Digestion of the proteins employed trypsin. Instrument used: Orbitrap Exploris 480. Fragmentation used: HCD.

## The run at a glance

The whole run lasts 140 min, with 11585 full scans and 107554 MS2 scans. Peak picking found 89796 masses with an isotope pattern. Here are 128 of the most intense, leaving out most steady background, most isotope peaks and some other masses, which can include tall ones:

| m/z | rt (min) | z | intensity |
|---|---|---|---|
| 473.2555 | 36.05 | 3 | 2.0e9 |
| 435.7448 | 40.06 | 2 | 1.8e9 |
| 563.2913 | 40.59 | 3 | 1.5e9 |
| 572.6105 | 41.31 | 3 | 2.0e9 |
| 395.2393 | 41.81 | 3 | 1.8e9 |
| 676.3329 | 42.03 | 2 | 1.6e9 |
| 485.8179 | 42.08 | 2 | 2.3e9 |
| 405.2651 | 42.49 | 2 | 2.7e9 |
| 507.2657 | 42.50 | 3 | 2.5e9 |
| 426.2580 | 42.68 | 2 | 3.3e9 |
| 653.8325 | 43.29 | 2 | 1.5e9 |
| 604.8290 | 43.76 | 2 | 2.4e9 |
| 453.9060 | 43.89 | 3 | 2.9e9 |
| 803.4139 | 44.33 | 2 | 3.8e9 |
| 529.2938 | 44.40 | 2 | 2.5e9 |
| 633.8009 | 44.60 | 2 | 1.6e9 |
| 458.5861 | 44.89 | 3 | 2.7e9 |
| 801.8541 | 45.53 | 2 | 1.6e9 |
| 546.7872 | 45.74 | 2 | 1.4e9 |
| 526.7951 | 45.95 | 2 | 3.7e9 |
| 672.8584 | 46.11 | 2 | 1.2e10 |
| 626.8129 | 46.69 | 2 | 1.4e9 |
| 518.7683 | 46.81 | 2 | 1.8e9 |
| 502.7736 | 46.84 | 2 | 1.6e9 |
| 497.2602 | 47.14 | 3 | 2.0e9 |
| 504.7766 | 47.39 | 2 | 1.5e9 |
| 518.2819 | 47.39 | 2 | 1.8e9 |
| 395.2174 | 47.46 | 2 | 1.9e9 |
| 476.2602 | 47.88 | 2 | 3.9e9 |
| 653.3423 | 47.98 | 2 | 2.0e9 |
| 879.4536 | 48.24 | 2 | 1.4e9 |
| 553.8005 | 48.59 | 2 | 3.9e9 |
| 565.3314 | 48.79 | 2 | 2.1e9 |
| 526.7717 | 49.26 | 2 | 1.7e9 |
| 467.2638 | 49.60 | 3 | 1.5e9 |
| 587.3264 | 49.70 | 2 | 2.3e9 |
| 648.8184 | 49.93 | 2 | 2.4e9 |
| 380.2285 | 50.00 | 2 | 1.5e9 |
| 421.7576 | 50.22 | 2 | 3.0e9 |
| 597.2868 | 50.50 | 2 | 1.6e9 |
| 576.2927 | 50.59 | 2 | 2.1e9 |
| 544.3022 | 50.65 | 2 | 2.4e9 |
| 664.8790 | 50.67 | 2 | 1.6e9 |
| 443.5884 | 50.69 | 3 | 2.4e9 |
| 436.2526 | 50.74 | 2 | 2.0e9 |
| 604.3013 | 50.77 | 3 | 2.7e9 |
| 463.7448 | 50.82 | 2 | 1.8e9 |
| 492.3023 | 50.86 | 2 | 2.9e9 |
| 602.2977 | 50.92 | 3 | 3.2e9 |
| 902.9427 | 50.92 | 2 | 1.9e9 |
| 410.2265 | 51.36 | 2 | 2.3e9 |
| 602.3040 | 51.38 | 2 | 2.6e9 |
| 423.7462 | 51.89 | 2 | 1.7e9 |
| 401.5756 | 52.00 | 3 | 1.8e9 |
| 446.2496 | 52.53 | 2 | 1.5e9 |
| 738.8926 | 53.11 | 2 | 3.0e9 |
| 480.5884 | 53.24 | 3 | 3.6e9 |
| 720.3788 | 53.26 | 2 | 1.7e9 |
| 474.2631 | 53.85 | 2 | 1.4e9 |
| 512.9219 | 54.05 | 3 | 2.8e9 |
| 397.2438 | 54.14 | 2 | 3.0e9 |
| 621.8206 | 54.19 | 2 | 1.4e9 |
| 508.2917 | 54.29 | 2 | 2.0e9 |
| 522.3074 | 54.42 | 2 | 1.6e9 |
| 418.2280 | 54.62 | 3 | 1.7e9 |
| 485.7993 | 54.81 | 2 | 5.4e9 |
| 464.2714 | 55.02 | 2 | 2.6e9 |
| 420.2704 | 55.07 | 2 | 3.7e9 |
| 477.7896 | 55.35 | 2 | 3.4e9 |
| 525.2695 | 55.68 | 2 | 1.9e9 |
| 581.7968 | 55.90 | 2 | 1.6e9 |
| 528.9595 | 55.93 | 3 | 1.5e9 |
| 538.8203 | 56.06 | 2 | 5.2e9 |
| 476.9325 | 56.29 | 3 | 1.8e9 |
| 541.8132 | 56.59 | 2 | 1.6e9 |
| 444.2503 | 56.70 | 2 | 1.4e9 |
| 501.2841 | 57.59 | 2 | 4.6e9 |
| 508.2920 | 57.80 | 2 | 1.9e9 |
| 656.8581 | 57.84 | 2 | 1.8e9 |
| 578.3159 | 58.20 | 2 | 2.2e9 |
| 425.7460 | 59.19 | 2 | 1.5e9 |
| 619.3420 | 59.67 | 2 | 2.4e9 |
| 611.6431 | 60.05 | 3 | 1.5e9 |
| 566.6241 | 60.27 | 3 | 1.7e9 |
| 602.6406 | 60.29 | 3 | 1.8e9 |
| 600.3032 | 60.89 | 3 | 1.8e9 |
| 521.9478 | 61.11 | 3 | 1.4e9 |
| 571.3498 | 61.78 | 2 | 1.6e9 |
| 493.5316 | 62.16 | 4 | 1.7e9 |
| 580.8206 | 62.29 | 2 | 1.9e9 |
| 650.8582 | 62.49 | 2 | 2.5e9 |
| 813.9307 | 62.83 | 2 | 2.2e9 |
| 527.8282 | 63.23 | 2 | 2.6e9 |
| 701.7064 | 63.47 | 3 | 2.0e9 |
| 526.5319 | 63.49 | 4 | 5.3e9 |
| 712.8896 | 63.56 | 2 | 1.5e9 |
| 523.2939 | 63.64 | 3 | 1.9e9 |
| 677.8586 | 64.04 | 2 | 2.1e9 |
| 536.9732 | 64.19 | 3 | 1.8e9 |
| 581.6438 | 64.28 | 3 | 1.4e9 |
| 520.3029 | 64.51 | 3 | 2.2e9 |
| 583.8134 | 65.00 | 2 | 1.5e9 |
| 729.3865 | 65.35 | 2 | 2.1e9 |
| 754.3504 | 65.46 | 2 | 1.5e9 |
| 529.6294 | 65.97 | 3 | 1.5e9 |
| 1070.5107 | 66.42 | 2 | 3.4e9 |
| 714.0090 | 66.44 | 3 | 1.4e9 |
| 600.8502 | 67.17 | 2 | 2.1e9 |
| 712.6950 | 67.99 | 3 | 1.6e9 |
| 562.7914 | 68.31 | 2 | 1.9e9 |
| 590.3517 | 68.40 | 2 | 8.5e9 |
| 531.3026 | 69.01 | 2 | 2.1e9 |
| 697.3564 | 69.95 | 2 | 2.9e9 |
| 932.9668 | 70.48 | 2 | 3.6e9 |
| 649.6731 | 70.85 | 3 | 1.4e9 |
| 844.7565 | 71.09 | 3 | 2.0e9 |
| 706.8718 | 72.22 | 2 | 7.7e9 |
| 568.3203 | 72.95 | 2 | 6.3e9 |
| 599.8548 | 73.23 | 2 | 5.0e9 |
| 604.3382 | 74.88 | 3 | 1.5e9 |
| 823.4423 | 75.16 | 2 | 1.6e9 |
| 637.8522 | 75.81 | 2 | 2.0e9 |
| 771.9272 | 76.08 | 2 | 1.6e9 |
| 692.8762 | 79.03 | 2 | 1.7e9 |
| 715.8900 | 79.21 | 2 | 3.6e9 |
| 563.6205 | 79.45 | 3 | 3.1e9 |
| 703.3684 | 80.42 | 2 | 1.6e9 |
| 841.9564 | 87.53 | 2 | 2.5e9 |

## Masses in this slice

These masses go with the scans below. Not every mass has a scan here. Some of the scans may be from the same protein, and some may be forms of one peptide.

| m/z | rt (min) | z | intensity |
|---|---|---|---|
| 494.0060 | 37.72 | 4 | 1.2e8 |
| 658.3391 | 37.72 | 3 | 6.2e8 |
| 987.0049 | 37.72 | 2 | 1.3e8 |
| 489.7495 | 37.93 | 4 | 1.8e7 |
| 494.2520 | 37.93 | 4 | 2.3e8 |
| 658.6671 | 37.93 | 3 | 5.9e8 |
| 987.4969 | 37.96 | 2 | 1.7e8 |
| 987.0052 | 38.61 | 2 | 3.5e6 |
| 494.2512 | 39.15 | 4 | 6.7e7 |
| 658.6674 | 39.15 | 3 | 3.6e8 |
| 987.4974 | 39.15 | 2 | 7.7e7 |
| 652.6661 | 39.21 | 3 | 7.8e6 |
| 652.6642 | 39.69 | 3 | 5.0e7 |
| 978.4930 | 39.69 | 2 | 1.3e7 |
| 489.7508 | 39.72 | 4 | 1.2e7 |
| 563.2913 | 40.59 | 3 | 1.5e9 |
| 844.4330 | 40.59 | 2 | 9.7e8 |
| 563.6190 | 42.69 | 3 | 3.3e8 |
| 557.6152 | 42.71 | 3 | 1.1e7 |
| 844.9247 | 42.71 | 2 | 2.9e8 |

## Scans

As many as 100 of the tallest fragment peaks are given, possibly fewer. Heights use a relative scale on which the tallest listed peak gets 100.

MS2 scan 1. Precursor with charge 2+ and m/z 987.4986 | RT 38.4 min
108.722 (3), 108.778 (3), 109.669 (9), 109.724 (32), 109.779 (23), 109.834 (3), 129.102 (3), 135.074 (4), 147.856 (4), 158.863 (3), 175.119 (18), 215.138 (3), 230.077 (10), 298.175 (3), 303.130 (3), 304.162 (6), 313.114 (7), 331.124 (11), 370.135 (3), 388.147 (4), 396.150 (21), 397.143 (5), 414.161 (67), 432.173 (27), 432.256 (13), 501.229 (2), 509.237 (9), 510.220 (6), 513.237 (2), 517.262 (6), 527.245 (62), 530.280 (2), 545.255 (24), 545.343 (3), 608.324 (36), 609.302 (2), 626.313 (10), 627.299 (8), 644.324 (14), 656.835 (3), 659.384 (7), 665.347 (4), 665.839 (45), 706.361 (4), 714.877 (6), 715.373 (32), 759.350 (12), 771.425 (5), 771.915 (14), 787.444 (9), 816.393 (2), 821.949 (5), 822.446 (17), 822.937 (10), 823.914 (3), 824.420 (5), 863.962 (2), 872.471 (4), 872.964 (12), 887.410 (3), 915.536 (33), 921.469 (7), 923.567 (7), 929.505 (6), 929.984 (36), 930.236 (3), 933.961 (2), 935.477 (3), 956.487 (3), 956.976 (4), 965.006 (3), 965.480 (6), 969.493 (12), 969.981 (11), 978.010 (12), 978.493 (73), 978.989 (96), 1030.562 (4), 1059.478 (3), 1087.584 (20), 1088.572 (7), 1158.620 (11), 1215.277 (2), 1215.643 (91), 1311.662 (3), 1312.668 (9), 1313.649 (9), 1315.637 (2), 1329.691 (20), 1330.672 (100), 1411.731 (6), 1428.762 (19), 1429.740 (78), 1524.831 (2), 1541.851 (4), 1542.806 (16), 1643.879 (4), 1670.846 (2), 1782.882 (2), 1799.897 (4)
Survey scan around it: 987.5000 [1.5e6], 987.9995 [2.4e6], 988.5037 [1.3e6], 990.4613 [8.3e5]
What each peak is: y1 at 175.119, y2 at 304.162, y3 at 432.256, y4 at 545.343, y5 at 659.384, y6 at 787.444, y7 at 915.536, y8 at 1030.562, y9 at 1087.584, y10 at 1158.620, y11 at 1215.643, y11++ at 608.324, y12 at 1330.672, y12++ at 665.839, y13 at 1429.740, y13++ at 715.373, y14++ at 771.915, y15 at 1643.879, y15++ at 822.446, y16++ at 872.964, y17++ at 929.984, b2 at 230.077, b3 at 331.124, b4 at 432.173, b5 at 545.255, b6 at 644.324, b7 at 759.350, b9 at 887.410, b16 at 1670.846, y12-H2O at 1312.668, y12-NH3 at 1313.649, y12-H2O++ at 656.835, y13-H2O at 1411.731, y13-H2O++ at 706.361, y16-H2O++ at 863.962, y17-NH3++ at 921.469, b3-H2O at 313.114, b4-H2O at 414.161, b5-H2O at 527.245, b6-H2O at 626.313, b6-NH3 at 627.299, a3 at 303.130, a5 at 517.262, p-H2O++ at 978.493, p-NH3++ at 978.989, int(TI) at 215.138
First choice: DNTTIVN(+0.98)GAGDKQNIKER
Estimated probability: 99%
Protein: Chaperonin GroEL (groL, A0A139LU47, Bacteroides intestinalis)

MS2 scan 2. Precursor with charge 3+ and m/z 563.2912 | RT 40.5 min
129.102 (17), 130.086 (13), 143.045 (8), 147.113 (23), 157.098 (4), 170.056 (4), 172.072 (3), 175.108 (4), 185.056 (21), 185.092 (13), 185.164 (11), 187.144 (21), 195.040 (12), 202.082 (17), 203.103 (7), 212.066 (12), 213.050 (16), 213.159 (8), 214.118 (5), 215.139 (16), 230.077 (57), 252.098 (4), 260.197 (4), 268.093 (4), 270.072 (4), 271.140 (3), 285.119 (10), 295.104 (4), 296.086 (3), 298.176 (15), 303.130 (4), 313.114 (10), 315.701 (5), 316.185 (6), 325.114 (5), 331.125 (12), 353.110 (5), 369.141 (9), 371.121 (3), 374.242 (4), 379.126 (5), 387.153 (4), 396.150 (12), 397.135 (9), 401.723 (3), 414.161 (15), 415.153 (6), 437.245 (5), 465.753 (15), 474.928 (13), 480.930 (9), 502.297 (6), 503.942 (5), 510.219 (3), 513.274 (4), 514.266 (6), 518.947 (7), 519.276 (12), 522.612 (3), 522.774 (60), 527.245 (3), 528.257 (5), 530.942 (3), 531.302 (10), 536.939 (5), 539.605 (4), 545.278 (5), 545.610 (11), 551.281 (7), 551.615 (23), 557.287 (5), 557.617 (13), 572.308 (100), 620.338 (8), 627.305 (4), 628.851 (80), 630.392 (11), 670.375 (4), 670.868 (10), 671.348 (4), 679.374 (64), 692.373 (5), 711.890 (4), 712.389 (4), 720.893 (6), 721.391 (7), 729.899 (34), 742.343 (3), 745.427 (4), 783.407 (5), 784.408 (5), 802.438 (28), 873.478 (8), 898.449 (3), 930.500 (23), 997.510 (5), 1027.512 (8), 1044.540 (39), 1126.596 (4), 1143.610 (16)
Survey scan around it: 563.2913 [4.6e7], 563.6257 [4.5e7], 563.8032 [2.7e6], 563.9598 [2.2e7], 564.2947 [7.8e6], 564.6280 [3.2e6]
Compared with scan 1, this peptide measures about 286.13 Da lighter. The peaks in common include that scan's b2 and b3. Shifted by that mass, divided by the ion's charge: that scan's y12 to 1044.540 (y10 here), y12++ to 522.774 (y10++ here), y13 to 1143.610 (y11 here), y13++ to 572.308 (y11++ here), y14++ to 628.851 (y12++ here).
What each peak is: y1 at 147.113, y2 at 260.197, y3 at 374.242, y4 at 502.297, y5 at 630.392, y5++ at 315.701, y7 at 802.438, y7++ at 401.723, y8 at 873.478, y8++ at 437.245, y9 at 930.500, y9++ at 465.753, y10 at 1044.540, y10++ at 522.774, y11 at 1143.610, y11++ at 572.308, y12++ at 628.851, y13++ at 679.374, y14++ at 729.899, b2 at 230.077, b3 at 331.125, y1-H2O at 129.102, y1-NH3 at 130.086, y10-NH3 at 1027.512, y10-NH3++ at 514.266, y12-NH3++ at 620.338, y13-H2O++ at 670.375, y13-NH3++ at 670.868, y14-H2O++ at 720.893, y14-NH3++ at 721.391, b2-H2O at 212.066, b2-NH3 at 213.050, b3-H2O at 313.114, b4-H2O at 414.161, b5-H2O at 527.245, a2 at 202.082, a3 at 303.130, p-H2O+++ at 557.287, p-NH3+++ at 557.617, int(NG) at 172.072, int(TT-CO) at 175.108, int(TT-H2O) at 185.092, int(IV-CO) at 185.164, int(TI-CO) at 187.144, int(TT) at 203.103, int(IV) at 213.159, int(VN) at 214.118, int(TI) at 215.139, int(VNG) at 271.140, int(TTI-H2O) at 298.176, int(TTI) at 316.185
First choice: DNTTIVNGAGDKQNIK
Estimated probability: 99%
Protein: Chaperonin GroEL (groL, A0A139LU47, Bacteroides intestinalis)

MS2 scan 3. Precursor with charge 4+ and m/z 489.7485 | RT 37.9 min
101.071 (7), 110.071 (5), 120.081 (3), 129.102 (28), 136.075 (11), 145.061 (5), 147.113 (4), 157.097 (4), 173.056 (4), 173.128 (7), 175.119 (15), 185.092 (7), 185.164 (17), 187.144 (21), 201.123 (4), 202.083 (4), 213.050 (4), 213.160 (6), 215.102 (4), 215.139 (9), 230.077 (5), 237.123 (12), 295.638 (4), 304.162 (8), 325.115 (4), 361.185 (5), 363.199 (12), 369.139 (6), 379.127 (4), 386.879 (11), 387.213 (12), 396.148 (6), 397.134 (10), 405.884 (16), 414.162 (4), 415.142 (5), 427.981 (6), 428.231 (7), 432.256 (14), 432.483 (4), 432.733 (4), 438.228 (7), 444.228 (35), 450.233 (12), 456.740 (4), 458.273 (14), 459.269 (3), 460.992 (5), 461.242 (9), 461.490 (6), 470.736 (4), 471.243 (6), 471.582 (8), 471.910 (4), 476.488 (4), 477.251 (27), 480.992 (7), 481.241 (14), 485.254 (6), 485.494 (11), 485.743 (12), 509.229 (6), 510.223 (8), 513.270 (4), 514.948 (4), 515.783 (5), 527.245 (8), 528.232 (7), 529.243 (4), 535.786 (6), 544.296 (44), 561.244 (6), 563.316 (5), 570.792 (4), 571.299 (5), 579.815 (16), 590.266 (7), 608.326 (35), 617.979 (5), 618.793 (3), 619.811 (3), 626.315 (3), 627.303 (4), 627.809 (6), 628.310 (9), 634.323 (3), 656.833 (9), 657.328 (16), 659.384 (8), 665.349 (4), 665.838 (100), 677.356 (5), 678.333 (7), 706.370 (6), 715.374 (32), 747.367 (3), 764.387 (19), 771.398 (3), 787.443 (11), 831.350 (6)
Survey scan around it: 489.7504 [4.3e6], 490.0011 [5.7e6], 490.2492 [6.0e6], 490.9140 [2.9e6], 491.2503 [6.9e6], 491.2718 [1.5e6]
What each peak is: none
First choice: no confident match

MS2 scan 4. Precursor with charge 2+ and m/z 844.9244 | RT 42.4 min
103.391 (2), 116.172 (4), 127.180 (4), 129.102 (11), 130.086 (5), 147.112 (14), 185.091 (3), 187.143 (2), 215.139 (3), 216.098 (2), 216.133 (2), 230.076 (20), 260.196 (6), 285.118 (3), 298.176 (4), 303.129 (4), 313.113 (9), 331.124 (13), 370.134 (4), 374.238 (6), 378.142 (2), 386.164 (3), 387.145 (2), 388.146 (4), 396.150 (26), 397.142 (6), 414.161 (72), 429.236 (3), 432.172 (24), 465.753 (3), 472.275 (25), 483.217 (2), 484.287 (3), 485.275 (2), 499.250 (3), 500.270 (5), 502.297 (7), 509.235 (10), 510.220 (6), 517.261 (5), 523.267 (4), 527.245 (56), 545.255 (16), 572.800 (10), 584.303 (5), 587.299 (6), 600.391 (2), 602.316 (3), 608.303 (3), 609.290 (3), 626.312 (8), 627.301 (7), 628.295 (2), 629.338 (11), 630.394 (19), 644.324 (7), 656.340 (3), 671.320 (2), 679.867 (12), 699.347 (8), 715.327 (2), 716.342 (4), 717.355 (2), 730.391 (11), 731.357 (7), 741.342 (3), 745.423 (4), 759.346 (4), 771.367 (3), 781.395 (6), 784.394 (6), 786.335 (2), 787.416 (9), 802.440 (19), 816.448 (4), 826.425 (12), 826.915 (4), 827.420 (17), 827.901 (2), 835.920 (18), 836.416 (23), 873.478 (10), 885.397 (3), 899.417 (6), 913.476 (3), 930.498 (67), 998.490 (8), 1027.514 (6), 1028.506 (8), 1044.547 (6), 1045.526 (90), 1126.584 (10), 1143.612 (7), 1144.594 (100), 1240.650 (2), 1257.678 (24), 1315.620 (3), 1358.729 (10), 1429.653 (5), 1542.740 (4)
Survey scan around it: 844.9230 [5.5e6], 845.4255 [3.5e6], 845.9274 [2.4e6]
Against scan 2, this peptide measures about 0.98 Da heavier. Recurring here: that scan's y2, y3, y4, y5, y7, y8, y9 and y9++. Moved by the same mass, divided by the ion's charge: scan 2's y10 to 1045.526, y10++ to 523.267, y11 to 1144.594, y11++ to 572.800, y12++ to 629.338.
What each peak is: y1 at 147.112, y2 at 260.196, y3 at 374.238, y4 at 502.297, y5 at 630.394, y6 at 745.423, y7 at 802.440, y8 at 873.478, y9 at 930.498, y9++ at 465.753, y10 at 1045.526, y10++ at 523.267, y11 at 1144.594, y11++ at 572.800, y12 at 1257.678, y12++ at 629.338, y13 at 1358.729, y13++ at 679.867, y14++ at 730.391, y15++ at 787.416, b2 at 230.076, b3 at 331.124, b4 at 432.172, b5 at 545.255, b6 at 644.324, b7 at 759.346, b13 at 1315.620, b14 at 1429.653, b14++ at 715.327, b15 at 1542.740, y1-H2O at 129.102, y1-NH3 at 130.086, y4-H2O at 484.287, y4-NH3 at 485.275, y9-NH3 at 913.476, y10-H2O at 1027.514, y10-NH3 at 1028.506, y11-H2O at 1126.584, y12-NH3 at 1240.650, b3-H2O at 313.113, b4-H2O at 414.161, b5-H2O at 527.245, b6-H2O at 626.312, b6-NH3 at 627.301, b7-H2O at 741.342, a3 at 303.129, a5 at 517.261, a7 at 731.357, p-H2O++ at 835.920, p-NH3++ at 836.416, int(TI-CO) at 187.143, int(TI) at 215.139, int(NT) at 216.098, int(TIVN(+0.98)) at 429.236
First choice: DNTTIVN(+0.98)GAGDKQNIK
Estimated probability: 99%
Protein: Chaperonin GroEL (groL, A0A139LU47, Bacteroides intestinalis)

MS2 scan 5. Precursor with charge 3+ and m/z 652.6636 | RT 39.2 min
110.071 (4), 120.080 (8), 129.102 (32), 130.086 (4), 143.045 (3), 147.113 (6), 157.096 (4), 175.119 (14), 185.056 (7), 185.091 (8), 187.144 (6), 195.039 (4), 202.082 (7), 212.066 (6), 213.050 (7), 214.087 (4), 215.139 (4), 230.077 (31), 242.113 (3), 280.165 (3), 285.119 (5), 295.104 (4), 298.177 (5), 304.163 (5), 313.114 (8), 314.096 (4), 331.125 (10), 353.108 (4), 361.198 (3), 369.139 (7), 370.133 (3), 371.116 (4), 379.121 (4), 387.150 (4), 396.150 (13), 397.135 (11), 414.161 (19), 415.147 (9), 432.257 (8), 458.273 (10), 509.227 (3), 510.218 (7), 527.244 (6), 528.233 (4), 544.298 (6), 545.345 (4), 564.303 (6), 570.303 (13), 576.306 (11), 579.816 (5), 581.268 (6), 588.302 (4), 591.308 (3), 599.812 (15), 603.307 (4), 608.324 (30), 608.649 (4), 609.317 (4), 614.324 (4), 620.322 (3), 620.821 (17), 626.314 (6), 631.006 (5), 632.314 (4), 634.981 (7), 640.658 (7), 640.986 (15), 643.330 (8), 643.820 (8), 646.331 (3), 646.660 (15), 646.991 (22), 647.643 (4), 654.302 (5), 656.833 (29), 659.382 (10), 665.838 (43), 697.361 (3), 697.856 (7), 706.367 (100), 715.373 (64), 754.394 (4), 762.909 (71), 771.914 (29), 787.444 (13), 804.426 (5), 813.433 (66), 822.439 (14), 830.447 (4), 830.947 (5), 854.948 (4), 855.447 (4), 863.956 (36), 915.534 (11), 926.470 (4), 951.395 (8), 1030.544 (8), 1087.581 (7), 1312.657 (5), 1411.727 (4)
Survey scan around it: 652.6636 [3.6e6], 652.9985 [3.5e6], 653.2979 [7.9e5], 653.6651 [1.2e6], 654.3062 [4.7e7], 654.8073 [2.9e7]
Against scan 1, the neutral mass is about 18.01 Da lighter. The peaks in common include that scan's y2, y3, y4, y5, y6, y7, y9 and y11++. Moved by the same mass, divided by the ion's charge: scan 1's y12 to 1312.657, y12++ to 656.833, y13 to 1411.727, y13++ to 706.367, y14++ to 762.909.
What each peak is: y1 at 175.119, y2 at 304.163, y3 at 432.257, y4 at 545.345, y5 at 659.382, y6 at 787.444, y7 at 915.534, y7++ at 458.273, y9 at 1087.581, y9++ at 544.298, y10++ at 579.816, y11++ at 608.324, y12 at 1312.657, y12++ at 656.833, y13 at 1411.727, y13++ at 706.367, y14++ at 762.909, y15++ at 813.433, y16++ at 863.956, y16+++ at 576.306, y17+++ at 614.324, b2 at 230.077, b3 at 331.125, y11-NH3++ at 599.812, y13-H2O++ at 697.361, y13-NH3++ at 697.856, y14-NH3++ at 754.394, y15-H2O++ at 804.426, y16-H2O++ at 854.948, y16-NH3++ at 855.447, b2-H2O at 212.066, b2-NH3 at 213.050, b3-H2O at 313.114, b3-NH3 at 314.096, b4-H2O at 414.161, b4-NH3 at 415.147, b5-H2O at 527.244, b5-NH3 at 528.233, b6-H2O at 626.314, a2 at 202.082, p-H2O+++ at 646.660, p-NH3+++ at 646.991, int(TI-CO) at 187.144, int(TI) at 215.139
First choice: DNTTIVN(-17.03)GAGDKQNIKER
Estimated probability: 75%
Protein: Chaperonin GroEL (groL, A0A139LU47, Bacteroides intestinalis), if the peptide is right

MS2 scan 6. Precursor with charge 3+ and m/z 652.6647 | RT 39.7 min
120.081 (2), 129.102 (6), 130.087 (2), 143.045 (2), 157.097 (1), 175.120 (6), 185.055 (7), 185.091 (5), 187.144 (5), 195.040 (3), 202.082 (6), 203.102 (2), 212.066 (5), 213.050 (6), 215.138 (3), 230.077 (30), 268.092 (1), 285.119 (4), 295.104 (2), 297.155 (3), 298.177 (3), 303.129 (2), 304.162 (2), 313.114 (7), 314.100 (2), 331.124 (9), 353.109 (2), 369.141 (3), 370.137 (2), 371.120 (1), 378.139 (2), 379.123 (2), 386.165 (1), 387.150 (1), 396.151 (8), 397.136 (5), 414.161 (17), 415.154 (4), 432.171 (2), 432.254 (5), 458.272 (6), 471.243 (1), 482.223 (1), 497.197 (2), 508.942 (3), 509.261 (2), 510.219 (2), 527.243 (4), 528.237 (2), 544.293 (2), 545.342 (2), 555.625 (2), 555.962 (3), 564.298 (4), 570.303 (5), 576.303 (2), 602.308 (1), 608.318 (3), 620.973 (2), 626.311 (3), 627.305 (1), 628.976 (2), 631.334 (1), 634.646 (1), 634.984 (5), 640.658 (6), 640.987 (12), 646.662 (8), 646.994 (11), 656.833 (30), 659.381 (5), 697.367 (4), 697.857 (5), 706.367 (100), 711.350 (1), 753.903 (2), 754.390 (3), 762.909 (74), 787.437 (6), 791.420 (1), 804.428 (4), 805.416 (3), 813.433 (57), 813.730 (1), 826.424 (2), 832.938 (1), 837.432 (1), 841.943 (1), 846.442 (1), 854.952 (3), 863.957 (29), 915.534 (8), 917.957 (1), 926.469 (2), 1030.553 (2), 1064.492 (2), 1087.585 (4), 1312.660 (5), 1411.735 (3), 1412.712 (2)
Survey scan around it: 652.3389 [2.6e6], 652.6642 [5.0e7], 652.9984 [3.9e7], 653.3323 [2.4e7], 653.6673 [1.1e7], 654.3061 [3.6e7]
Relative to scan 1, the neutral mass is about 18.01 Da lighter. Shared peaks include that scan's y3, y4, y5, y6, y7, y8, y9 and y11++. Shifted by that mass, divided by the ion's charge: scan 1's y12 to 1312.660, y12++ to 656.833, y13 to 1411.735, y13++ to 706.367, y14++ to 762.909.
What each peak is: y1 at 175.120, y2 at 304.162, y3 at 432.254, y4 at 545.342, y5 at 659.381, y6 at 787.437, y7 at 915.534, y7++ at 458.272, y8 at 1030.553, y9 at 1087.585, y9++ at 544.293, y11++ at 608.318, y12 at 1312.660, y12++ at 656.833, y13 at 1411.735, y13++ at 706.367, y14++ at 762.909, y15++ at 813.433, y16++ at 863.957, y16+++ at 576.303, b2 at 230.077, b3 at 331.124, b4 at 432.171, y13-H2O++ at 697.367, y13-NH3++ at 697.857, y14-H2O++ at 753.903, y14-NH3++ at 754.390, y15-H2O++ at 804.428, y16-H2O++ at 854.952, b2-H2O at 212.066, b2-NH3 at 213.050, b3-H2O at 313.114, b3-NH3 at 314.100, b4-H2O at 414.161, b5-H2O at 527.243, b6-H2O at 626.311, b6-NH3 at 627.305, a2 at 202.082, a3 at 303.129, p-H2O+++ at 646.662, p-NH3+++ at 646.994, int(TT-H2O) at 185.091, int(TI-CO) at 187.144, int(TT) at 203.102, int(TI) at 215.138
First choice: DNTTIVN(-17.03)GAGDKQNIKER
Estimated probability: 75%
Protein: Chaperonin GroEL (groL, A0A139LU47, Bacteroides intestinalis), if the peptide is right

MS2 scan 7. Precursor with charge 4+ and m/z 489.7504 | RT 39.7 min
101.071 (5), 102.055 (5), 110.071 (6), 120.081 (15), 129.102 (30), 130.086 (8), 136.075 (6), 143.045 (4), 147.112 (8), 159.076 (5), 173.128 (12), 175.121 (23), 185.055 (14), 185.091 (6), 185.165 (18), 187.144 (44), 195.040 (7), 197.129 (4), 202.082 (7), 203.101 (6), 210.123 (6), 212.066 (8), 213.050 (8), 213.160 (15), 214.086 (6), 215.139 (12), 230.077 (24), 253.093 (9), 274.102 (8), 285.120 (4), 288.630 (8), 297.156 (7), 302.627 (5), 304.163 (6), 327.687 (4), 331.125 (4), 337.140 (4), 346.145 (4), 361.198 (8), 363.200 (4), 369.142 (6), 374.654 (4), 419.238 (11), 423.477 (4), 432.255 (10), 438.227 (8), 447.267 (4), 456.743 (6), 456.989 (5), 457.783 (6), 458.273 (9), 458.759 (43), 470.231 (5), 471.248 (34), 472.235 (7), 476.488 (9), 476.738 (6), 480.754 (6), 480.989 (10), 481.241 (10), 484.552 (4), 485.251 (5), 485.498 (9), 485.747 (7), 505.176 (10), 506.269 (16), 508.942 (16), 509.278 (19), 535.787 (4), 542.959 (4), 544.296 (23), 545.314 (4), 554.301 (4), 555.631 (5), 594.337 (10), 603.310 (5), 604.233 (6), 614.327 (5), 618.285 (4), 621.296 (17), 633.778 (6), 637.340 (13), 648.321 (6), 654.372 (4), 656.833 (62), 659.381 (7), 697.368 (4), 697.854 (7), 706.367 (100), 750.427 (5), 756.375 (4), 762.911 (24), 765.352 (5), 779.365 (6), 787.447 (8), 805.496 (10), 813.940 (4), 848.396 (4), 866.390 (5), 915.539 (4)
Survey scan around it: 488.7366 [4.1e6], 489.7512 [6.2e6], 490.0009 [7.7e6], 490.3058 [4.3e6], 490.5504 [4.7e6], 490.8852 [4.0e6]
Against scan 1, this peptide measures about 18.01 Da lighter. Recurring here: scan 1's b2, b3, y1, y2, y3, y5, y6 and y7. Moved by the same mass, divided by the ion's charge: scan 1's y12++ to 656.833, y13++ to 706.367, y14++ to 762.911.
What each peak is: y1 at 175.121, y2 at 304.163, y3 at 432.255, y5 at 659.381, y6 at 787.447, y7 at 915.539, y7++ at 458.273, y9++ at 544.296, y9+++ at 363.200, y12++ at 656.833, y12+++ at 438.227, y13++ at 706.367, y13+++ at 471.248, y14++ at 762.911, y14+++ at 508.942, y17+++ at 614.327, b2 at 230.077, b3 at 331.125, y9-NH3++ at 535.787, y12-NH3++ at 648.321, y13-H2O++ at 697.368, y13-NH3++ at 697.854, b2-H2O at 212.066, b2-NH3 at 213.050, a2 at 202.082, p-H2O++++ at 485.251, p-NH3++++ at 485.498, int(TT-H2O) at 185.091, int(IV-CO) at 185.165, int(TI-CO) at 187.144, int(TI-H2O) at 197.129, int(TT) at 203.101, int(IV) at 213.160, int(TI) at 215.139, immonium Q at 101.071, immonium E at 102.055, p-NH3++++ isotope at 485.747, y14+++ isotope at 509.278
First choice: DNTTIVN(-17.03)GAGDKQNIKER
Estimated probability: 70%
Protein: Chaperonin GroEL (groL, A0A139LU47, Bacteroides intestinalis), if the peptide is right

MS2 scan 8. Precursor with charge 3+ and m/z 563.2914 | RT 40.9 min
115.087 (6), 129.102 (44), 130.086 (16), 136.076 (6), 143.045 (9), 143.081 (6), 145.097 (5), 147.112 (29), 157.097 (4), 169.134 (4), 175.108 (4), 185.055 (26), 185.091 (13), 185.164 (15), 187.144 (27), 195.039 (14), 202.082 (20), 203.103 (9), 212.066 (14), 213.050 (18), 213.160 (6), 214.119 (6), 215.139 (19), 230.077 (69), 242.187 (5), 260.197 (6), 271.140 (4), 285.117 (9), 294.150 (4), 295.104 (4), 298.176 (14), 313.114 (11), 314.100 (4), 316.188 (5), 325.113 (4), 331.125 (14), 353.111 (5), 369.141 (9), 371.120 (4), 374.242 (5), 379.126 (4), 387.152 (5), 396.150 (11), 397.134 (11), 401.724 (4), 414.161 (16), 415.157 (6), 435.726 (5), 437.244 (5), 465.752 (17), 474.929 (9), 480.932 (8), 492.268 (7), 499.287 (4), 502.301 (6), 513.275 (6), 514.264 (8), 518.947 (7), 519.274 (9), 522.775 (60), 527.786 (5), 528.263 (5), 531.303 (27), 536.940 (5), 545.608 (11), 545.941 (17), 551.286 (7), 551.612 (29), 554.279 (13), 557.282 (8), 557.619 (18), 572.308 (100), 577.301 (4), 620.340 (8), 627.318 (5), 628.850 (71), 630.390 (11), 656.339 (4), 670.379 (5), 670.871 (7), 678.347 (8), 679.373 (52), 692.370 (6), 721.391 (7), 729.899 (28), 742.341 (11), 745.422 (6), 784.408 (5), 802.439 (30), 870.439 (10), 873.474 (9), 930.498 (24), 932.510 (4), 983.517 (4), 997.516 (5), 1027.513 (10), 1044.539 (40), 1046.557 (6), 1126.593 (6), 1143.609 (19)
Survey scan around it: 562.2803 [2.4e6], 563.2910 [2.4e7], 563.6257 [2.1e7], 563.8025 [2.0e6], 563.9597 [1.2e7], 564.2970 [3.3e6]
Same precursor as scan 2 and at about the same time. Recurring here: that scan's y9++, y10, y10++, y11, y11++, y12++, y13++ and y14++.
What each peak is: y1 at 147.112, y2 at 260.197, y3 at 374.242, y4 at 502.301, y5 at 630.390, y6 at 745.422, y7 at 802.439, y7++ at 401.724, y8 at 873.474, y8++ at 437.244, y9 at 930.498, y9++ at 465.752, y10 at 1044.539, y10++ at 522.775, y11 at 1143.609, y11++ at 572.308, y12++ at 628.850, y13++ at 679.373, y14++ at 729.899, b2 at 230.077, b3 at 331.125, y1-H2O at 129.102, y1-NH3 at 130.086, y2-H2O at 242.187, y10-NH3 at 1027.513, y10-NH3++ at 514.264, y11-NH3 at 1126.593, y12-NH3++ at 620.340, y14-NH3++ at 721.391, b2-H2O at 212.066, b2-NH3 at 213.050, b3-H2O at 313.114, b3-NH3 at 314.100, b4-H2O at 414.161, a2 at 202.082, p-H2O+++ at 557.282, p-NH3+++ at 557.619, int(TT-CO) at 175.108, int(TT-H2O) at 185.091, int(IV-CO) at 185.164, int(TI-CO) at 187.144, int(TT) at 203.103, int(IV) at 213.160, int(VN) at 214.119, int(TI) at 215.139, int(VNG) at 271.140, int(TTI-H2O) at 298.176, int(TTI) at 316.188
First choice: DNTTIVNGAGDKQNIK
Estimated probability: 99%
Protein: Chaperonin GroEL (groL, A0A139LU47, Bacteroides intestinalis)
Likely co-fragmented peptide: AALKDGLYM(+15.99)K (2+), giving b2 at 143.081, y2 at 294.150, b5 at 499.287, y5 at 627.318, y6 at 742.341, y7 at 870.439, y8 at 983.517

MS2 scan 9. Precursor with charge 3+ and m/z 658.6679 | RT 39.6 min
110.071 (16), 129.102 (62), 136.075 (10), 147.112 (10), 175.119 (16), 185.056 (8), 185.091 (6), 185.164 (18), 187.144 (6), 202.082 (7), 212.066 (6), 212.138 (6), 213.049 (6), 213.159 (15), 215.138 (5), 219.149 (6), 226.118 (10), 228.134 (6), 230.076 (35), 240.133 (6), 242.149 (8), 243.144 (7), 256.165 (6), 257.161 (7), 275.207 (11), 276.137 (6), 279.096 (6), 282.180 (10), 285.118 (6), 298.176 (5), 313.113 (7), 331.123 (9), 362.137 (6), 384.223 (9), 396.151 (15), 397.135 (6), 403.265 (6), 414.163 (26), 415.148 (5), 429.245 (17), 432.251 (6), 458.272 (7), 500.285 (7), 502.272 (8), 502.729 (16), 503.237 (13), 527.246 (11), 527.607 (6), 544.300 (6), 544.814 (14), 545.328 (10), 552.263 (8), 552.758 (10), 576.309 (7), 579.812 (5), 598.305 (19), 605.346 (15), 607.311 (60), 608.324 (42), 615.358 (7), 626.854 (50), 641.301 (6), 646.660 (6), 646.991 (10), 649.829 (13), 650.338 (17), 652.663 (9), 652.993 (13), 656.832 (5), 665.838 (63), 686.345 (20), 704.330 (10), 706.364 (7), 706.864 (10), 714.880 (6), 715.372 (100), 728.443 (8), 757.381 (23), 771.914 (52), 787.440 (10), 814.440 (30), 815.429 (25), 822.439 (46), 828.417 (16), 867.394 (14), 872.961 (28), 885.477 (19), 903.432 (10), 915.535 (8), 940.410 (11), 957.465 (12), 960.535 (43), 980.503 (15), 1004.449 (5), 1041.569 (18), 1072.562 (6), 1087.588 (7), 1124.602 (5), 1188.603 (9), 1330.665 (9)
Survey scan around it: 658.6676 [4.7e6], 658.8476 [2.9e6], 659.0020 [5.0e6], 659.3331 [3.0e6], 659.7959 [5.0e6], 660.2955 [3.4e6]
The same neutral mass as scan 1, at another charge. The peaks in common include that scan's y9, y11++, y12, y12++, y13++, y14++, y15++ and y16++.
What each peak is: y1 at 175.119, y6 at 787.440, y7 at 915.535, y7++ at 458.272, y9 at 1087.588, y9++ at 544.300, y10++ at 579.812, y11++ at 608.324, y12 at 1330.665, y12++ at 665.838, y13++ at 715.372, y14++ at 771.914, y15++ at 822.439, y16++ at 872.961, b2 at 230.076, b3 at 331.123, y12-H2O++ at 656.832, y13-H2O++ at 706.364, y13-NH3++ at 706.864, b2-H2O at 212.066, b2-NH3 at 213.049, b3-H2O at 313.113, b4-H2O at 414.163, b4-NH3 at 415.148, b5-H2O at 527.246, a2 at 202.082, p-H2O+++ at 652.663, p-NH3+++ at 652.993
First choice: DNTTIVN(+0.98)GAGDKQNIKER
Estimated probability: 99%
Protein: Chaperonin GroEL (groL, A0A139LU47, Bacteroides intestinalis)

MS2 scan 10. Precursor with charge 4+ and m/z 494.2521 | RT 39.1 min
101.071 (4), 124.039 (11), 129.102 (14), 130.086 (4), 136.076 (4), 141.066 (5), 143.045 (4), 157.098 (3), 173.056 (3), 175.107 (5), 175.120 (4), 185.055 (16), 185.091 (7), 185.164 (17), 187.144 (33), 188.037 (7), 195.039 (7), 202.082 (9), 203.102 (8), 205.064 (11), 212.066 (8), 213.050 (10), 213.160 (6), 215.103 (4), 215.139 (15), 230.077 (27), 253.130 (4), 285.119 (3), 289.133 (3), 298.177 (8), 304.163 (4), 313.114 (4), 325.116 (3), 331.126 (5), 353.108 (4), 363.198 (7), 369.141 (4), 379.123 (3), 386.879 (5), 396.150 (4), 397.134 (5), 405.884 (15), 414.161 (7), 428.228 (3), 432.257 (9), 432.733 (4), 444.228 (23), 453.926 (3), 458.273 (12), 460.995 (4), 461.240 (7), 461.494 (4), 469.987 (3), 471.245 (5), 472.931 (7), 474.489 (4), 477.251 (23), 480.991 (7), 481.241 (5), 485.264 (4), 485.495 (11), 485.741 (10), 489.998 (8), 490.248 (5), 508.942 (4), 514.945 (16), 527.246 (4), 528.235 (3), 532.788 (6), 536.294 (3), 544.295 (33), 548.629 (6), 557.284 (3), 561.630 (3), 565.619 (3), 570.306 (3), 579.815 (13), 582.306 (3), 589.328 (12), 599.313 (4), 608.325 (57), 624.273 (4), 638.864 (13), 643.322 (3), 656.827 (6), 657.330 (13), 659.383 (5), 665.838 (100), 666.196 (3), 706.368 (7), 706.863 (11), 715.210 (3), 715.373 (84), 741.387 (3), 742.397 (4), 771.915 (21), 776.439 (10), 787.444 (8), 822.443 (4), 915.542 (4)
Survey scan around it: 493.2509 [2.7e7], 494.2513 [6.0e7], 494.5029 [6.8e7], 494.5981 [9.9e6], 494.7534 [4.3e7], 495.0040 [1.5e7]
Same neutral mass as scan 9, in a different charge state. Shared peaks include that scan's y7++, y9++, y10++, y11++, y12++, y13++, y14++ and y15++.
What each peak is: y1 at 175.120, y2 at 304.163, y3 at 432.257, y5 at 659.383, y6 at 787.444, y7 at 915.542, y7++ at 458.273, y9++ at 544.295, y9+++ at 363.198, y10++ at 579.815, y10+++ at 386.879, y11++ at 608.325, y11+++ at 405.884, y12++ at 665.838, y12+++ at 444.228, y13++ at 715.373, y13+++ at 477.251, y14++ at 771.915, y14+++ at 514.945, y15++ at 822.443, y15+++ at 548.629, y16+++ at 582.306, b2 at 230.077, b3 at 331.126, y12-NH3++ at 657.330, y13-H2O++ at 706.368, y13-NH3++ at 706.863, b2-H2O at 212.066, b2-NH3 at 213.050, b3-H2O at 313.114, b4-H2O at 414.161, b5-H2O at 527.246, b5-NH3 at 528.235, a2 at 202.082, p-NH3++++ at 489.998, int(N(+0.98)G) at 173.056, int(TT-CO) at 175.107, int(TT-H2O) at 185.091, int(IV-CO) at 185.164, int(TI-CO) at 187.144, int(TT) at 203.102, int(IV) at 213.160, int(VN(+0.98)) at 215.103, int(TI) at 215.139, immonium Q at 101.071, p-NH3++++ isotope at 490.248
First choice: DNTTIVN(+0.98)GAGDKQNIKER
Estimated probability: 99%
Protein: Chaperonin GroEL (groL, A0A139LU47, Bacteroides intestinalis)

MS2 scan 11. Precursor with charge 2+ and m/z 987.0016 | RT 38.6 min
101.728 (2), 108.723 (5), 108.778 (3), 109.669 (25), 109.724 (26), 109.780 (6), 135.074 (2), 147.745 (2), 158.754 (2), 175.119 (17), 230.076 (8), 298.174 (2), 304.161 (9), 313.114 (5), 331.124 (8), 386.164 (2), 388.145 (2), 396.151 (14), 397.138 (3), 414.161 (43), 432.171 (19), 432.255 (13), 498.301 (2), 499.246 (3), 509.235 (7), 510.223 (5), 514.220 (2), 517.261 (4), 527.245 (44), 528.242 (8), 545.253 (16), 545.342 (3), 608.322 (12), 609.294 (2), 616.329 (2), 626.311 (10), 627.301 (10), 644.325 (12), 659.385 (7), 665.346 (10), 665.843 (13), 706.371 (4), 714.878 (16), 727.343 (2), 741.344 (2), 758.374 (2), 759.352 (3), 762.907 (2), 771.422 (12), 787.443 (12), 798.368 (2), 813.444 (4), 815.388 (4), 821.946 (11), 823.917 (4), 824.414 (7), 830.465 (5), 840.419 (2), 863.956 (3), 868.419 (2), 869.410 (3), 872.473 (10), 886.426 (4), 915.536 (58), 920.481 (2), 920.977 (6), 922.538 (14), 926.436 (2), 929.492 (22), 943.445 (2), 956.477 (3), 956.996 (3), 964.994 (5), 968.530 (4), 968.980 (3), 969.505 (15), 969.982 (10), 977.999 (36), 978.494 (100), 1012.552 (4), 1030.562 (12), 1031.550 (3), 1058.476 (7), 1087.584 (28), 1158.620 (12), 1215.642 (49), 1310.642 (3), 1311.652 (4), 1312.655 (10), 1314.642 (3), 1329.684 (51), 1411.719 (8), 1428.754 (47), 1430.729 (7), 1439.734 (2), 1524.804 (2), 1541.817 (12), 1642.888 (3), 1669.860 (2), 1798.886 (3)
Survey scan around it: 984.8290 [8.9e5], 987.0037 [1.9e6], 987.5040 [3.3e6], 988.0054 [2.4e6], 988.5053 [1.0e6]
Compared with scan 10, the neutral mass is about 0.99 Da lighter. Recurring here: that scan's b3, y1, y2, y3, y5, y6, y7 and y11++. Moved by the same mass, divided by the ion's charge: that scan's y12++ to 665.346, y13++ to 714.878, y14++ to 771.422, y15++ to 821.946.
What each peak is: y1 at 175.119, y2 at 304.161, y3 at 432.255, y4 at 545.342, y5 at 659.385, y6 at 787.443, y7 at 915.536, y8 at 1030.562, y9 at 1087.584, y10 at 1158.620, y11 at 1215.642, y11++ at 608.322, y12 at 1329.684, y12++ at 665.346, y13 at 1428.754, y13++ at 714.878, y14++ at 771.422, y15 at 1642.888, y15++ at 821.946, y16++ at 872.473, y17++ at 929.492, b2 at 230.076, b3 at 331.124, b4 at 432.171, b5 at 545.253, b6 at 644.325, b7 at 758.374, b8 at 815.388, b9 at 886.426, b10 at 943.445, b11 at 1058.476, b16 at 1669.860, b17 at 1798.886, y8-H2O at 1012.552, y12-NH3 at 1312.655, y13-NH3 at 1411.719, y13-NH3++ at 706.371, y14-NH3 at 1524.804, y14-NH3++ at 762.907, y16-NH3++ at 863.956, y17-H2O++ at 920.481, y17-NH3++ at 920.977, b3-H2O at 313.114, b4-H2O at 414.161, b5-H2O at 527.245, b6-H2O at 626.311, b6-NH3 at 627.301, b7-NH3 at 741.344, b8-NH3 at 798.368, b9-H2O at 868.419, a5 at 517.261, a6 at 616.329, p-H2O++ at 977.999, p-NH3++ at 978.494, y12++ isotope at 665.843
First choice: DNTTIVNGAGDKQNIKER
Estimated probability: 99%
Protein: Chaperonin GroEL (groL, A0A139LU47, Bacteroides intestinalis)

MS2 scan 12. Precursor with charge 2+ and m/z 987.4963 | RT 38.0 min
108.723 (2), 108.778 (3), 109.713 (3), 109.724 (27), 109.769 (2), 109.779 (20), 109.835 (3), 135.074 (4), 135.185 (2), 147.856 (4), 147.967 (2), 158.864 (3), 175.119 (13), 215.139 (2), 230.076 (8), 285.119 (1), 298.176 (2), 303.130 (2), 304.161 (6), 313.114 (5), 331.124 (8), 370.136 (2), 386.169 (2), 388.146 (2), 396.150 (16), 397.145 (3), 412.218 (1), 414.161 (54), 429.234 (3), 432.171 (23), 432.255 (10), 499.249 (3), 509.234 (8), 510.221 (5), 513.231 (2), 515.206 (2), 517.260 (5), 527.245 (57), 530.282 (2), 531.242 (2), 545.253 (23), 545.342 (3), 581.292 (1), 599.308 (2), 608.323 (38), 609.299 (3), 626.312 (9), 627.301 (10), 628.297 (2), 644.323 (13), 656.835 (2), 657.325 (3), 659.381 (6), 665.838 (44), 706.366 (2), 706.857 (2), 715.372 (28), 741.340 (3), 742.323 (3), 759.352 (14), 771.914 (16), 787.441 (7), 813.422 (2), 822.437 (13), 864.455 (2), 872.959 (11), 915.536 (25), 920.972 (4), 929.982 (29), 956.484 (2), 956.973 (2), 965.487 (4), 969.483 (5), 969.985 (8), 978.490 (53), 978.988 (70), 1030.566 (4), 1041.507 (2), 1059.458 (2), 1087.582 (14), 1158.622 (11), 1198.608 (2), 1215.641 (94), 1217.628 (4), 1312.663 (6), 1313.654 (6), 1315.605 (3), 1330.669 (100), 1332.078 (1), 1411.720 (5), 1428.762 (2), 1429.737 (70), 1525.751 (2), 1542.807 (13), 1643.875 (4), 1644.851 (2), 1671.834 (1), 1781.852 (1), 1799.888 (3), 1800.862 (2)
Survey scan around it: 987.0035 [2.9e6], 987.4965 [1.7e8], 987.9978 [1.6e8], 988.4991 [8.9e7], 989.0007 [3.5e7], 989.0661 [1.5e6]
Same neutral mass as scan 10, in a different charge state. The peaks in common include scan 10's y5, y6, y7, y11++, y12++, y13++, y14++ and y15++.
What each peak is: y1 at 175.119, y2 at 304.161, y3 at 432.255, y4 at 545.342, y5 at 659.381, y6 at 787.441, y7 at 915.536, y8 at 1030.566, y9 at 1087.582, y10 at 1158.622, y11 at 1215.641, y11++ at 608.323, y12 at 1330.669, y12++ at 665.838, y13 at 1429.737, y13++ at 715.372, y14 at 1542.807, y14++ at 771.914, y15 at 1643.875, y15++ at 822.437, y16++ at 872.959, y17++ at 929.982, b2 at 230.076, b3 at 331.124, b4 at 432.171, b5 at 545.253, b6 at 644.323, b7 at 759.352, b11 at 1059.458, b13 at 1315.605, b17 at 1799.888, y11-NH3 at 1198.608, y12-H2O at 1312.663, y12-H2O++ at 656.835, y12-NH3++ at 657.325, y13-H2O at 1411.720, y13-H2O++ at 706.366, y13-NH3++ at 706.857, y16-NH3++ at 864.455, y17-H2O++ at 920.972, b3-H2O at 313.114, b4-H2O at 414.161, b5-H2O at 527.245, b6-H2O at 626.312, b6-NH3 at 627.301, b7-H2O at 741.340, b7-NH3 at 742.323, b17-H2O at 1781.852, a3 at 303.130, a5 at 517.260, p-H2O++ at 978.490, p-NH3++ at 978.988, int(TI) at 215.139, int(TIVN(+0.98)) at 429.234
First choice: DNTTIVN(+0.98)GAGDKQNIKER
Estimated probability: 99%
Protein: Chaperonin GroEL (groL, A0A139LU47, Bacteroides intestinalis)

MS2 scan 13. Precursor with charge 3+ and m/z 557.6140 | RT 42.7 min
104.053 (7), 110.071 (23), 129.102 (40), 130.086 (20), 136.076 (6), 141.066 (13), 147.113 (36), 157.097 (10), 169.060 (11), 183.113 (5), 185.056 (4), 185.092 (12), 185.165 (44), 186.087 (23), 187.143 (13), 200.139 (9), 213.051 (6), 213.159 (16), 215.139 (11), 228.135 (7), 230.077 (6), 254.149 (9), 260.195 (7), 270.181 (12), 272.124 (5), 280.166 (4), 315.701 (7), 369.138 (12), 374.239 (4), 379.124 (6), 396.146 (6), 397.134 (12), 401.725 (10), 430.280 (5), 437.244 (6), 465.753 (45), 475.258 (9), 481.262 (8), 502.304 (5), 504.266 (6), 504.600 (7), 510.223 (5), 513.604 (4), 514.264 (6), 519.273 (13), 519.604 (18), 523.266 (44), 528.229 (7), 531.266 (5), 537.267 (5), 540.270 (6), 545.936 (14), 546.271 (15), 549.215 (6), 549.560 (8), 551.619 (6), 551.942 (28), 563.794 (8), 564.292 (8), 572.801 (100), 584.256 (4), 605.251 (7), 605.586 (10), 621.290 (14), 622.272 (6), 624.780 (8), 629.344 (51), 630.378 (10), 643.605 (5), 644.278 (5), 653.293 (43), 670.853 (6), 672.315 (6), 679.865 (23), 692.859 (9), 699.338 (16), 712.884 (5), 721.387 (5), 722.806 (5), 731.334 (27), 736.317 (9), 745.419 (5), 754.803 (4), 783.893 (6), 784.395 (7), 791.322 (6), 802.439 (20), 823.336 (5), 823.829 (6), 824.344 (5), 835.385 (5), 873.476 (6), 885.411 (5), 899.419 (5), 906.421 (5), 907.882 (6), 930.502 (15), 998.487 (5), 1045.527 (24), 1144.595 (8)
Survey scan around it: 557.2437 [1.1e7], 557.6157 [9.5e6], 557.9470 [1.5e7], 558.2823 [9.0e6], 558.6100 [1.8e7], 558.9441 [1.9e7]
Compared with scan 2, this peptide measures about 17.03 Da lighter. Shared peaks include scan 2's y4, y5++, y7, y7++, y8, y8++, y9 and y9++. Shifted by that mass, divided by the ion's charge: that scan's y10++ to 514.264, y11++ to 563.794, y13++ to 670.853, y14++ to 721.387.
What each peak is: y1 at 147.113, y2 at 260.195, y3 at 374.239, y4 at 502.304, y5++ at 315.701, y6 at 745.419, y7 at 802.439, y7++ at 401.725, y8 at 873.476, y8++ at 437.244, y9 at 930.502, y9++ at 465.753, y10++ at 514.264, y11++ at 563.794, y13++ at 670.853, y14++ at 721.387, y14+++ at 481.262, y15+++ at 519.273, b2 at 230.077, y1-H2O at 129.102, y1-NH3 at 130.086, b2-NH3 at 213.051, b5-NH3 at 528.229, p-H2O+++ at 551.619, p-NH3+++ at 551.942, int(GAG) at 186.087, y15+++ isotope at 519.604, y11++ isotope at 564.292
First choice: DNTTIVN(-17.03)GAGDKQNIK
Estimated probability: 50%
Protein: Chaperonin GroEL (groL, A0A139LU47, Bacteroides intestinalis), if the peptide is right

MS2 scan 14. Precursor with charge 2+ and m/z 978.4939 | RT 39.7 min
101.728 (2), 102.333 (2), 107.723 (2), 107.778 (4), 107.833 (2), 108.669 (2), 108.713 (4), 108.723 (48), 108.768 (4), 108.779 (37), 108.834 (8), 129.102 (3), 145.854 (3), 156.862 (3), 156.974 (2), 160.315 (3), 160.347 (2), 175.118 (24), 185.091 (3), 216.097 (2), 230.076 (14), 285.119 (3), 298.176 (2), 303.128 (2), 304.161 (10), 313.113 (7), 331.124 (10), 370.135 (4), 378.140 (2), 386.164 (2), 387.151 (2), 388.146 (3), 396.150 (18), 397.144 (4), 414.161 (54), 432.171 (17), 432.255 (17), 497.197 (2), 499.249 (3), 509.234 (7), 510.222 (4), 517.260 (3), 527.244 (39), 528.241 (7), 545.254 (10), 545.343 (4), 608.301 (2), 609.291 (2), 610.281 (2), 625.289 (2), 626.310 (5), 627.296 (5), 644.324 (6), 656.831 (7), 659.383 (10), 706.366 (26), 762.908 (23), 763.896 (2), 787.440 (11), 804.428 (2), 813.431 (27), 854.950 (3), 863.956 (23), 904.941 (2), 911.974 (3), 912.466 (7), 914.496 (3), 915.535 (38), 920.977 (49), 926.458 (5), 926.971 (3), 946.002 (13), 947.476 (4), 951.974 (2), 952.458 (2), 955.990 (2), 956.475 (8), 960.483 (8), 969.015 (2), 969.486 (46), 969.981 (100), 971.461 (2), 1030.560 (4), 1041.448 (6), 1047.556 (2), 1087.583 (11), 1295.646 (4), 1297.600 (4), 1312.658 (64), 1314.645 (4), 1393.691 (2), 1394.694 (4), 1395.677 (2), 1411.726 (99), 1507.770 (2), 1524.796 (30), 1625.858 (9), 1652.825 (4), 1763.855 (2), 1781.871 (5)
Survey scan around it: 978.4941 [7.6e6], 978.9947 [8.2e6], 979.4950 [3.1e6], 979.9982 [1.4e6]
Relative to scan 11, the neutral mass is about 17.02 Da lighter. Shared peaks include that scan's y2, y3, y4, y5, y6, y7, y8 and y9. Shifted by that mass, divided by the ion's charge: scan 11's b11 to 1041.448, b16 to 1652.825, b17 to 1781.871, y12 to 1312.658, y12++ to 656.831.
What each peak is: y1 at 175.118, y2 at 304.161, y3 at 432.255, y4 at 545.343, y5 at 659.383, y6 at 787.440, y7 at 915.535, y8 at 1030.560, y9 at 1087.583, y12 at 1312.658, y12++ at 656.831, y13 at 1411.726, y13++ at 706.366, y14 at 1524.796, y14++ at 762.908, y15 at 1625.858, y15++ at 813.431, y16++ at 863.956, y17++ at 920.977, b2 at 230.076, b3 at 331.124, b4 at 432.171, b5 at 545.254, b6 at 644.324, b11 at 1041.448, b13 at 1297.600, b16 at 1652.825, b17 at 1781.871, y13-NH3 at 1394.694, y14-NH3 at 1507.770, y15-H2O++ at 804.428, y16-H2O++ at 854.950, y17-H2O++ at 911.974, y17-NH3++ at 912.466, b3-H2O at 313.113, b4-H2O at 414.161, b5-H2O at 527.244, b6-H2O at 626.310, b6-NH3 at 627.296, b17-H2O at 1763.855, a3 at 303.128, a5 at 517.260, p-H2O++ at 969.486, p-NH3++ at 969.981, int(NT) at 216.097
First choice: DNTTIVN(-17.03)GAGDKQNIKER
Estimated probability: 70%
Protein: Chaperonin GroEL (groL, A0A139LU47, Bacteroides intestinalis), if the peptide is right

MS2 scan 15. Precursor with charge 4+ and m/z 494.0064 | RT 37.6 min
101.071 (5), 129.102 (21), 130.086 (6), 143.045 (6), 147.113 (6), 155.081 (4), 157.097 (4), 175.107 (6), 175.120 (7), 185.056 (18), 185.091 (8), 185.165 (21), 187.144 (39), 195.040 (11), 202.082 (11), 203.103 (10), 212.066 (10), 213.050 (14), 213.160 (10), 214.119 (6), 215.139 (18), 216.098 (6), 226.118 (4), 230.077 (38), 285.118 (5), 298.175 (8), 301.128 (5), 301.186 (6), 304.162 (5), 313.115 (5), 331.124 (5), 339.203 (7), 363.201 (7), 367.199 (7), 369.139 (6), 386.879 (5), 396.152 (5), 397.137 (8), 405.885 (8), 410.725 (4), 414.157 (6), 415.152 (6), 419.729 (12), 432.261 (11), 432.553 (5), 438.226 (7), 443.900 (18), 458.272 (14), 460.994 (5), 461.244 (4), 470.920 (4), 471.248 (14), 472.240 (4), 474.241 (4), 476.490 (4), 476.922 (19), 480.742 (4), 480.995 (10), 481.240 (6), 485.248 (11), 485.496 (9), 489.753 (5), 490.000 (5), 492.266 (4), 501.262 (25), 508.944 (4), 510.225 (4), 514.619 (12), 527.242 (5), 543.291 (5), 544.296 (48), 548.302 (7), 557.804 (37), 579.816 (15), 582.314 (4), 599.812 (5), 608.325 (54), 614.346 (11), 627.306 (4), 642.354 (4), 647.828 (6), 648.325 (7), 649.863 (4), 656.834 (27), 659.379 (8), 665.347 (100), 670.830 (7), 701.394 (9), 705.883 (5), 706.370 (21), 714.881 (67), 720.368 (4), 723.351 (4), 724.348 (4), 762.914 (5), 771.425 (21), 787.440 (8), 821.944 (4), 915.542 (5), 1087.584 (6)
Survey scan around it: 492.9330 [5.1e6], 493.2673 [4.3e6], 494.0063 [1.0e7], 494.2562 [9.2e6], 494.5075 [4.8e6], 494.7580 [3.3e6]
The same neutral mass as scan 11, at another charge. Shared peaks include scan 11's y6, y7, y9, y11++, y12++, y13++, y14++ and y15++.
What each peak is: y1 at 175.120, y2 at 304.162, y3 at 432.261, y5 at 659.379, y6 at 787.440, y7 at 915.542, y7++ at 458.272, y9 at 1087.584, y9++ at 544.296, y9+++ at 363.201, y10++ at 579.816, y10+++ at 386.879, y11++ at 608.325, y11+++ at 405.885, y12++ at 665.347, y12+++ at 443.900, y13++ at 714.881, y13+++ at 476.922, y14++ at 771.425, y14+++ at 514.619, y15++ at 821.944, y15+++ at 548.302, b2 at 230.077, b3 at 331.124, y5-NH3 at 642.354, y11-NH3++ at 599.812, y12-NH3++ at 656.834, y13-H2O++ at 705.883, y13-NH3++ at 706.370, y14-NH3++ at 762.914, b2-H2O at 212.066, b2-NH3 at 213.050, b3-H2O at 313.115, b4-H2O at 414.157, b5-H2O at 527.242, b6-NH3 at 627.306, a2 at 202.082, p-NH3++++ at 489.753, int(TT-CO) at 175.107, int(TT-H2O) at 185.091, int(IV-CO) at 185.165, int(TI-CO) at 187.144, int(TT) at 203.103, int(IV) at 213.160, int(VN) at 214.119, int(TI) at 215.139, int(NT) at 216.098, immonium Q at 101.071, p-NH3++++ isotope at 490.000
First choice: DNTTIVNGAGDKQNIKER
Estimated probability: 99%
Protein: Chaperonin GroEL (groL, A0A139LU47, Bacteroides intestinalis)

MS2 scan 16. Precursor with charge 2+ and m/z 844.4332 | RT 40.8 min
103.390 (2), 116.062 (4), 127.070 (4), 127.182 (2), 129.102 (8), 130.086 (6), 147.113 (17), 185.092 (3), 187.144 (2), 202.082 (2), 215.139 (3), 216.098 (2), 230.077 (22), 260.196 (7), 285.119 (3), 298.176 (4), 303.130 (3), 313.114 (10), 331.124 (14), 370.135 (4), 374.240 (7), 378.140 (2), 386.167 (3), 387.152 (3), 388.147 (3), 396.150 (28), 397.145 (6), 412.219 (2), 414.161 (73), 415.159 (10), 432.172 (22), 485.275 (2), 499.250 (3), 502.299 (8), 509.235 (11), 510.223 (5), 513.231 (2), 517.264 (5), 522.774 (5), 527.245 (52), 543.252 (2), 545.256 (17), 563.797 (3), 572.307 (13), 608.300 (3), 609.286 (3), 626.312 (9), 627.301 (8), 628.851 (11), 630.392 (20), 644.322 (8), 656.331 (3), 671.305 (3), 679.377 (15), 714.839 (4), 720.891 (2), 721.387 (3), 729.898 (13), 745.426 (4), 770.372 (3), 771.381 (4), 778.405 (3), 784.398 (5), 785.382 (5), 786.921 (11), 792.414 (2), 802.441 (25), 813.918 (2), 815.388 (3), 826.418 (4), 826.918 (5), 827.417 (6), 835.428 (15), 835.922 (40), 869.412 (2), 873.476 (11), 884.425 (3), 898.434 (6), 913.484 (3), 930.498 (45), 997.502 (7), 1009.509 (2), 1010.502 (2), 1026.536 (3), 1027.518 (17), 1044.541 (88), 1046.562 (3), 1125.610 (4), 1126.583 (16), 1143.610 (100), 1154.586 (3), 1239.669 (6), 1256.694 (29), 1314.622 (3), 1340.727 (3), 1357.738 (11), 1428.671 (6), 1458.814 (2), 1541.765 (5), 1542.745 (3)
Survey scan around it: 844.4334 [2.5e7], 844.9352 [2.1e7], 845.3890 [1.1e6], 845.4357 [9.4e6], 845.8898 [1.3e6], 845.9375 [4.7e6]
The same neutral mass as scan 2, at another charge and at about the same time. The peaks in common include that scan's y9, y10, y10++, y11, y11++, y12++, y13++ and y14++.
What each peak is: y1 at 147.113, y2 at 260.196, y3 at 374.240, y4 at 502.299, y5 at 630.392, y6 at 745.426, y7 at 802.441, y8 at 873.476, y9 at 930.498, y10 at 1044.541, y10++ at 522.774, y11 at 1143.610, y11++ at 572.307, y12 at 1256.694, y12++ at 628.851, y13 at 1357.738, y13++ at 679.377, y14++ at 729.898, y15++ at 786.921, b2 at 230.077, b3 at 331.124, b4 at 432.172, b5 at 545.256, b6 at 644.322, b8 at 815.388, b13 at 1314.622, b14 at 1428.671, b14++ at 714.839, b15 at 1541.765, b15++ at 771.381, y1-H2O at 129.102, y1-NH3 at 130.086, y4-NH3 at 485.275, y10-H2O at 1026.536, y10-NH3 at 1027.518, y11-H2O at 1125.610, y11-NH3 at 1126.583, y11-NH3++ at 563.797, y12-NH3 at 1239.669, y13-NH3 at 1340.727, y14-H2O++ at 720.891, y14-NH3++ at 721.387, y15-NH3++ at 778.405, b3-H2O at 313.114, b4-H2O at 414.161, b5-H2O at 527.245, b6-H2O at 626.312, b6-NH3 at 627.301, a2 at 202.082, a3 at 303.130, a5 at 517.264, p-H2O++ at 835.428, p-NH3++ at 835.922, int(TI-CO) at 187.144, int(TI) at 215.139, int(NT) at 216.098
First choice: DNTTIVNGAGDKQNIK
Estimated probability: 99%
Protein: Chaperonin GroEL (groL, A0A139LU47, Bacteroides intestinalis)

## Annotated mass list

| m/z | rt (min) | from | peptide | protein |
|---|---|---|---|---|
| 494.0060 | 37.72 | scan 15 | DNTTIVNGAGDKQNIKER | groL |
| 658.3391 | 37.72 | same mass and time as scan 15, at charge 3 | DNTTIVNGAGDKQNIKER | groL |
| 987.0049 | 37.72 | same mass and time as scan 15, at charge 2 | DNTTIVNGAGDKQNIKER | groL |
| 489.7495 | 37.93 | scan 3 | no label | - |
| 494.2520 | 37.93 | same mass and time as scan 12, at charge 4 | DNTTIVN(+0.98)GAGDKQNIKER | groL |
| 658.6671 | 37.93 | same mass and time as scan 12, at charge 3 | DNTTIVN(+0.98)GAGDKQNIKER | groL |
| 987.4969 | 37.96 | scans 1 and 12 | DNTTIVN(+0.98)GAGDKQNIKER | groL |
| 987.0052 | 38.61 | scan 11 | DNTTIVNGAGDKQNIKER | groL |
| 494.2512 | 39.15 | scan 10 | DNTTIVN(+0.98)GAGDKQNIKER | groL |
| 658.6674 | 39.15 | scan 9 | DNTTIVN(+0.98)GAGDKQNIKER | groL |
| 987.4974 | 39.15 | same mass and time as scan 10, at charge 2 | DNTTIVN(+0.98)GAGDKQNIKER | groL |
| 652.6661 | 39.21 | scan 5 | DNTTIVN(-17.03)GAGDKQNIKER (uncertain) | groL, if the peptide is right |
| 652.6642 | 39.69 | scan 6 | DNTTIVN(-17.03)GAGDKQNIKER (uncertain) | groL, if the peptide is right |
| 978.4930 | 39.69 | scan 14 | DNTTIVN(-17.03)GAGDKQNIKER (uncertain) | groL, if the peptide is right |
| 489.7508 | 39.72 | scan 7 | DNTTIVN(-17.03)GAGDKQNIKER (uncertain) | groL, if the peptide is right |
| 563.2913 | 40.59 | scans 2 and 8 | DNTTIVNGAGDKQNIK | groL |
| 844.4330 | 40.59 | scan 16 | DNTTIVNGAGDKQNIK | groL |
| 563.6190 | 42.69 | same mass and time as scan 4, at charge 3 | DNTTIVN(+0.98)GAGDKQNIK | groL |
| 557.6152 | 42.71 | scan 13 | DNTTIVN(-17.03)GAGDKQNIK (uncertain) | groL, if the peptide is right |
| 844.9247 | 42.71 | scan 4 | DNTTIVN(+0.98)GAGDKQNIK | groL |

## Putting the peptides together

- Scans 1, 2, 4, 8, 9, 10, 11, 12, 15 and 16: 2 peptides of Chaperonin GroEL (groL, A0A139LU47, Bacteroides intestinalis). These scans cover residues 328-345 of its 545 residues. Scans 5, 6, 7, 13 and 14 may belong here too.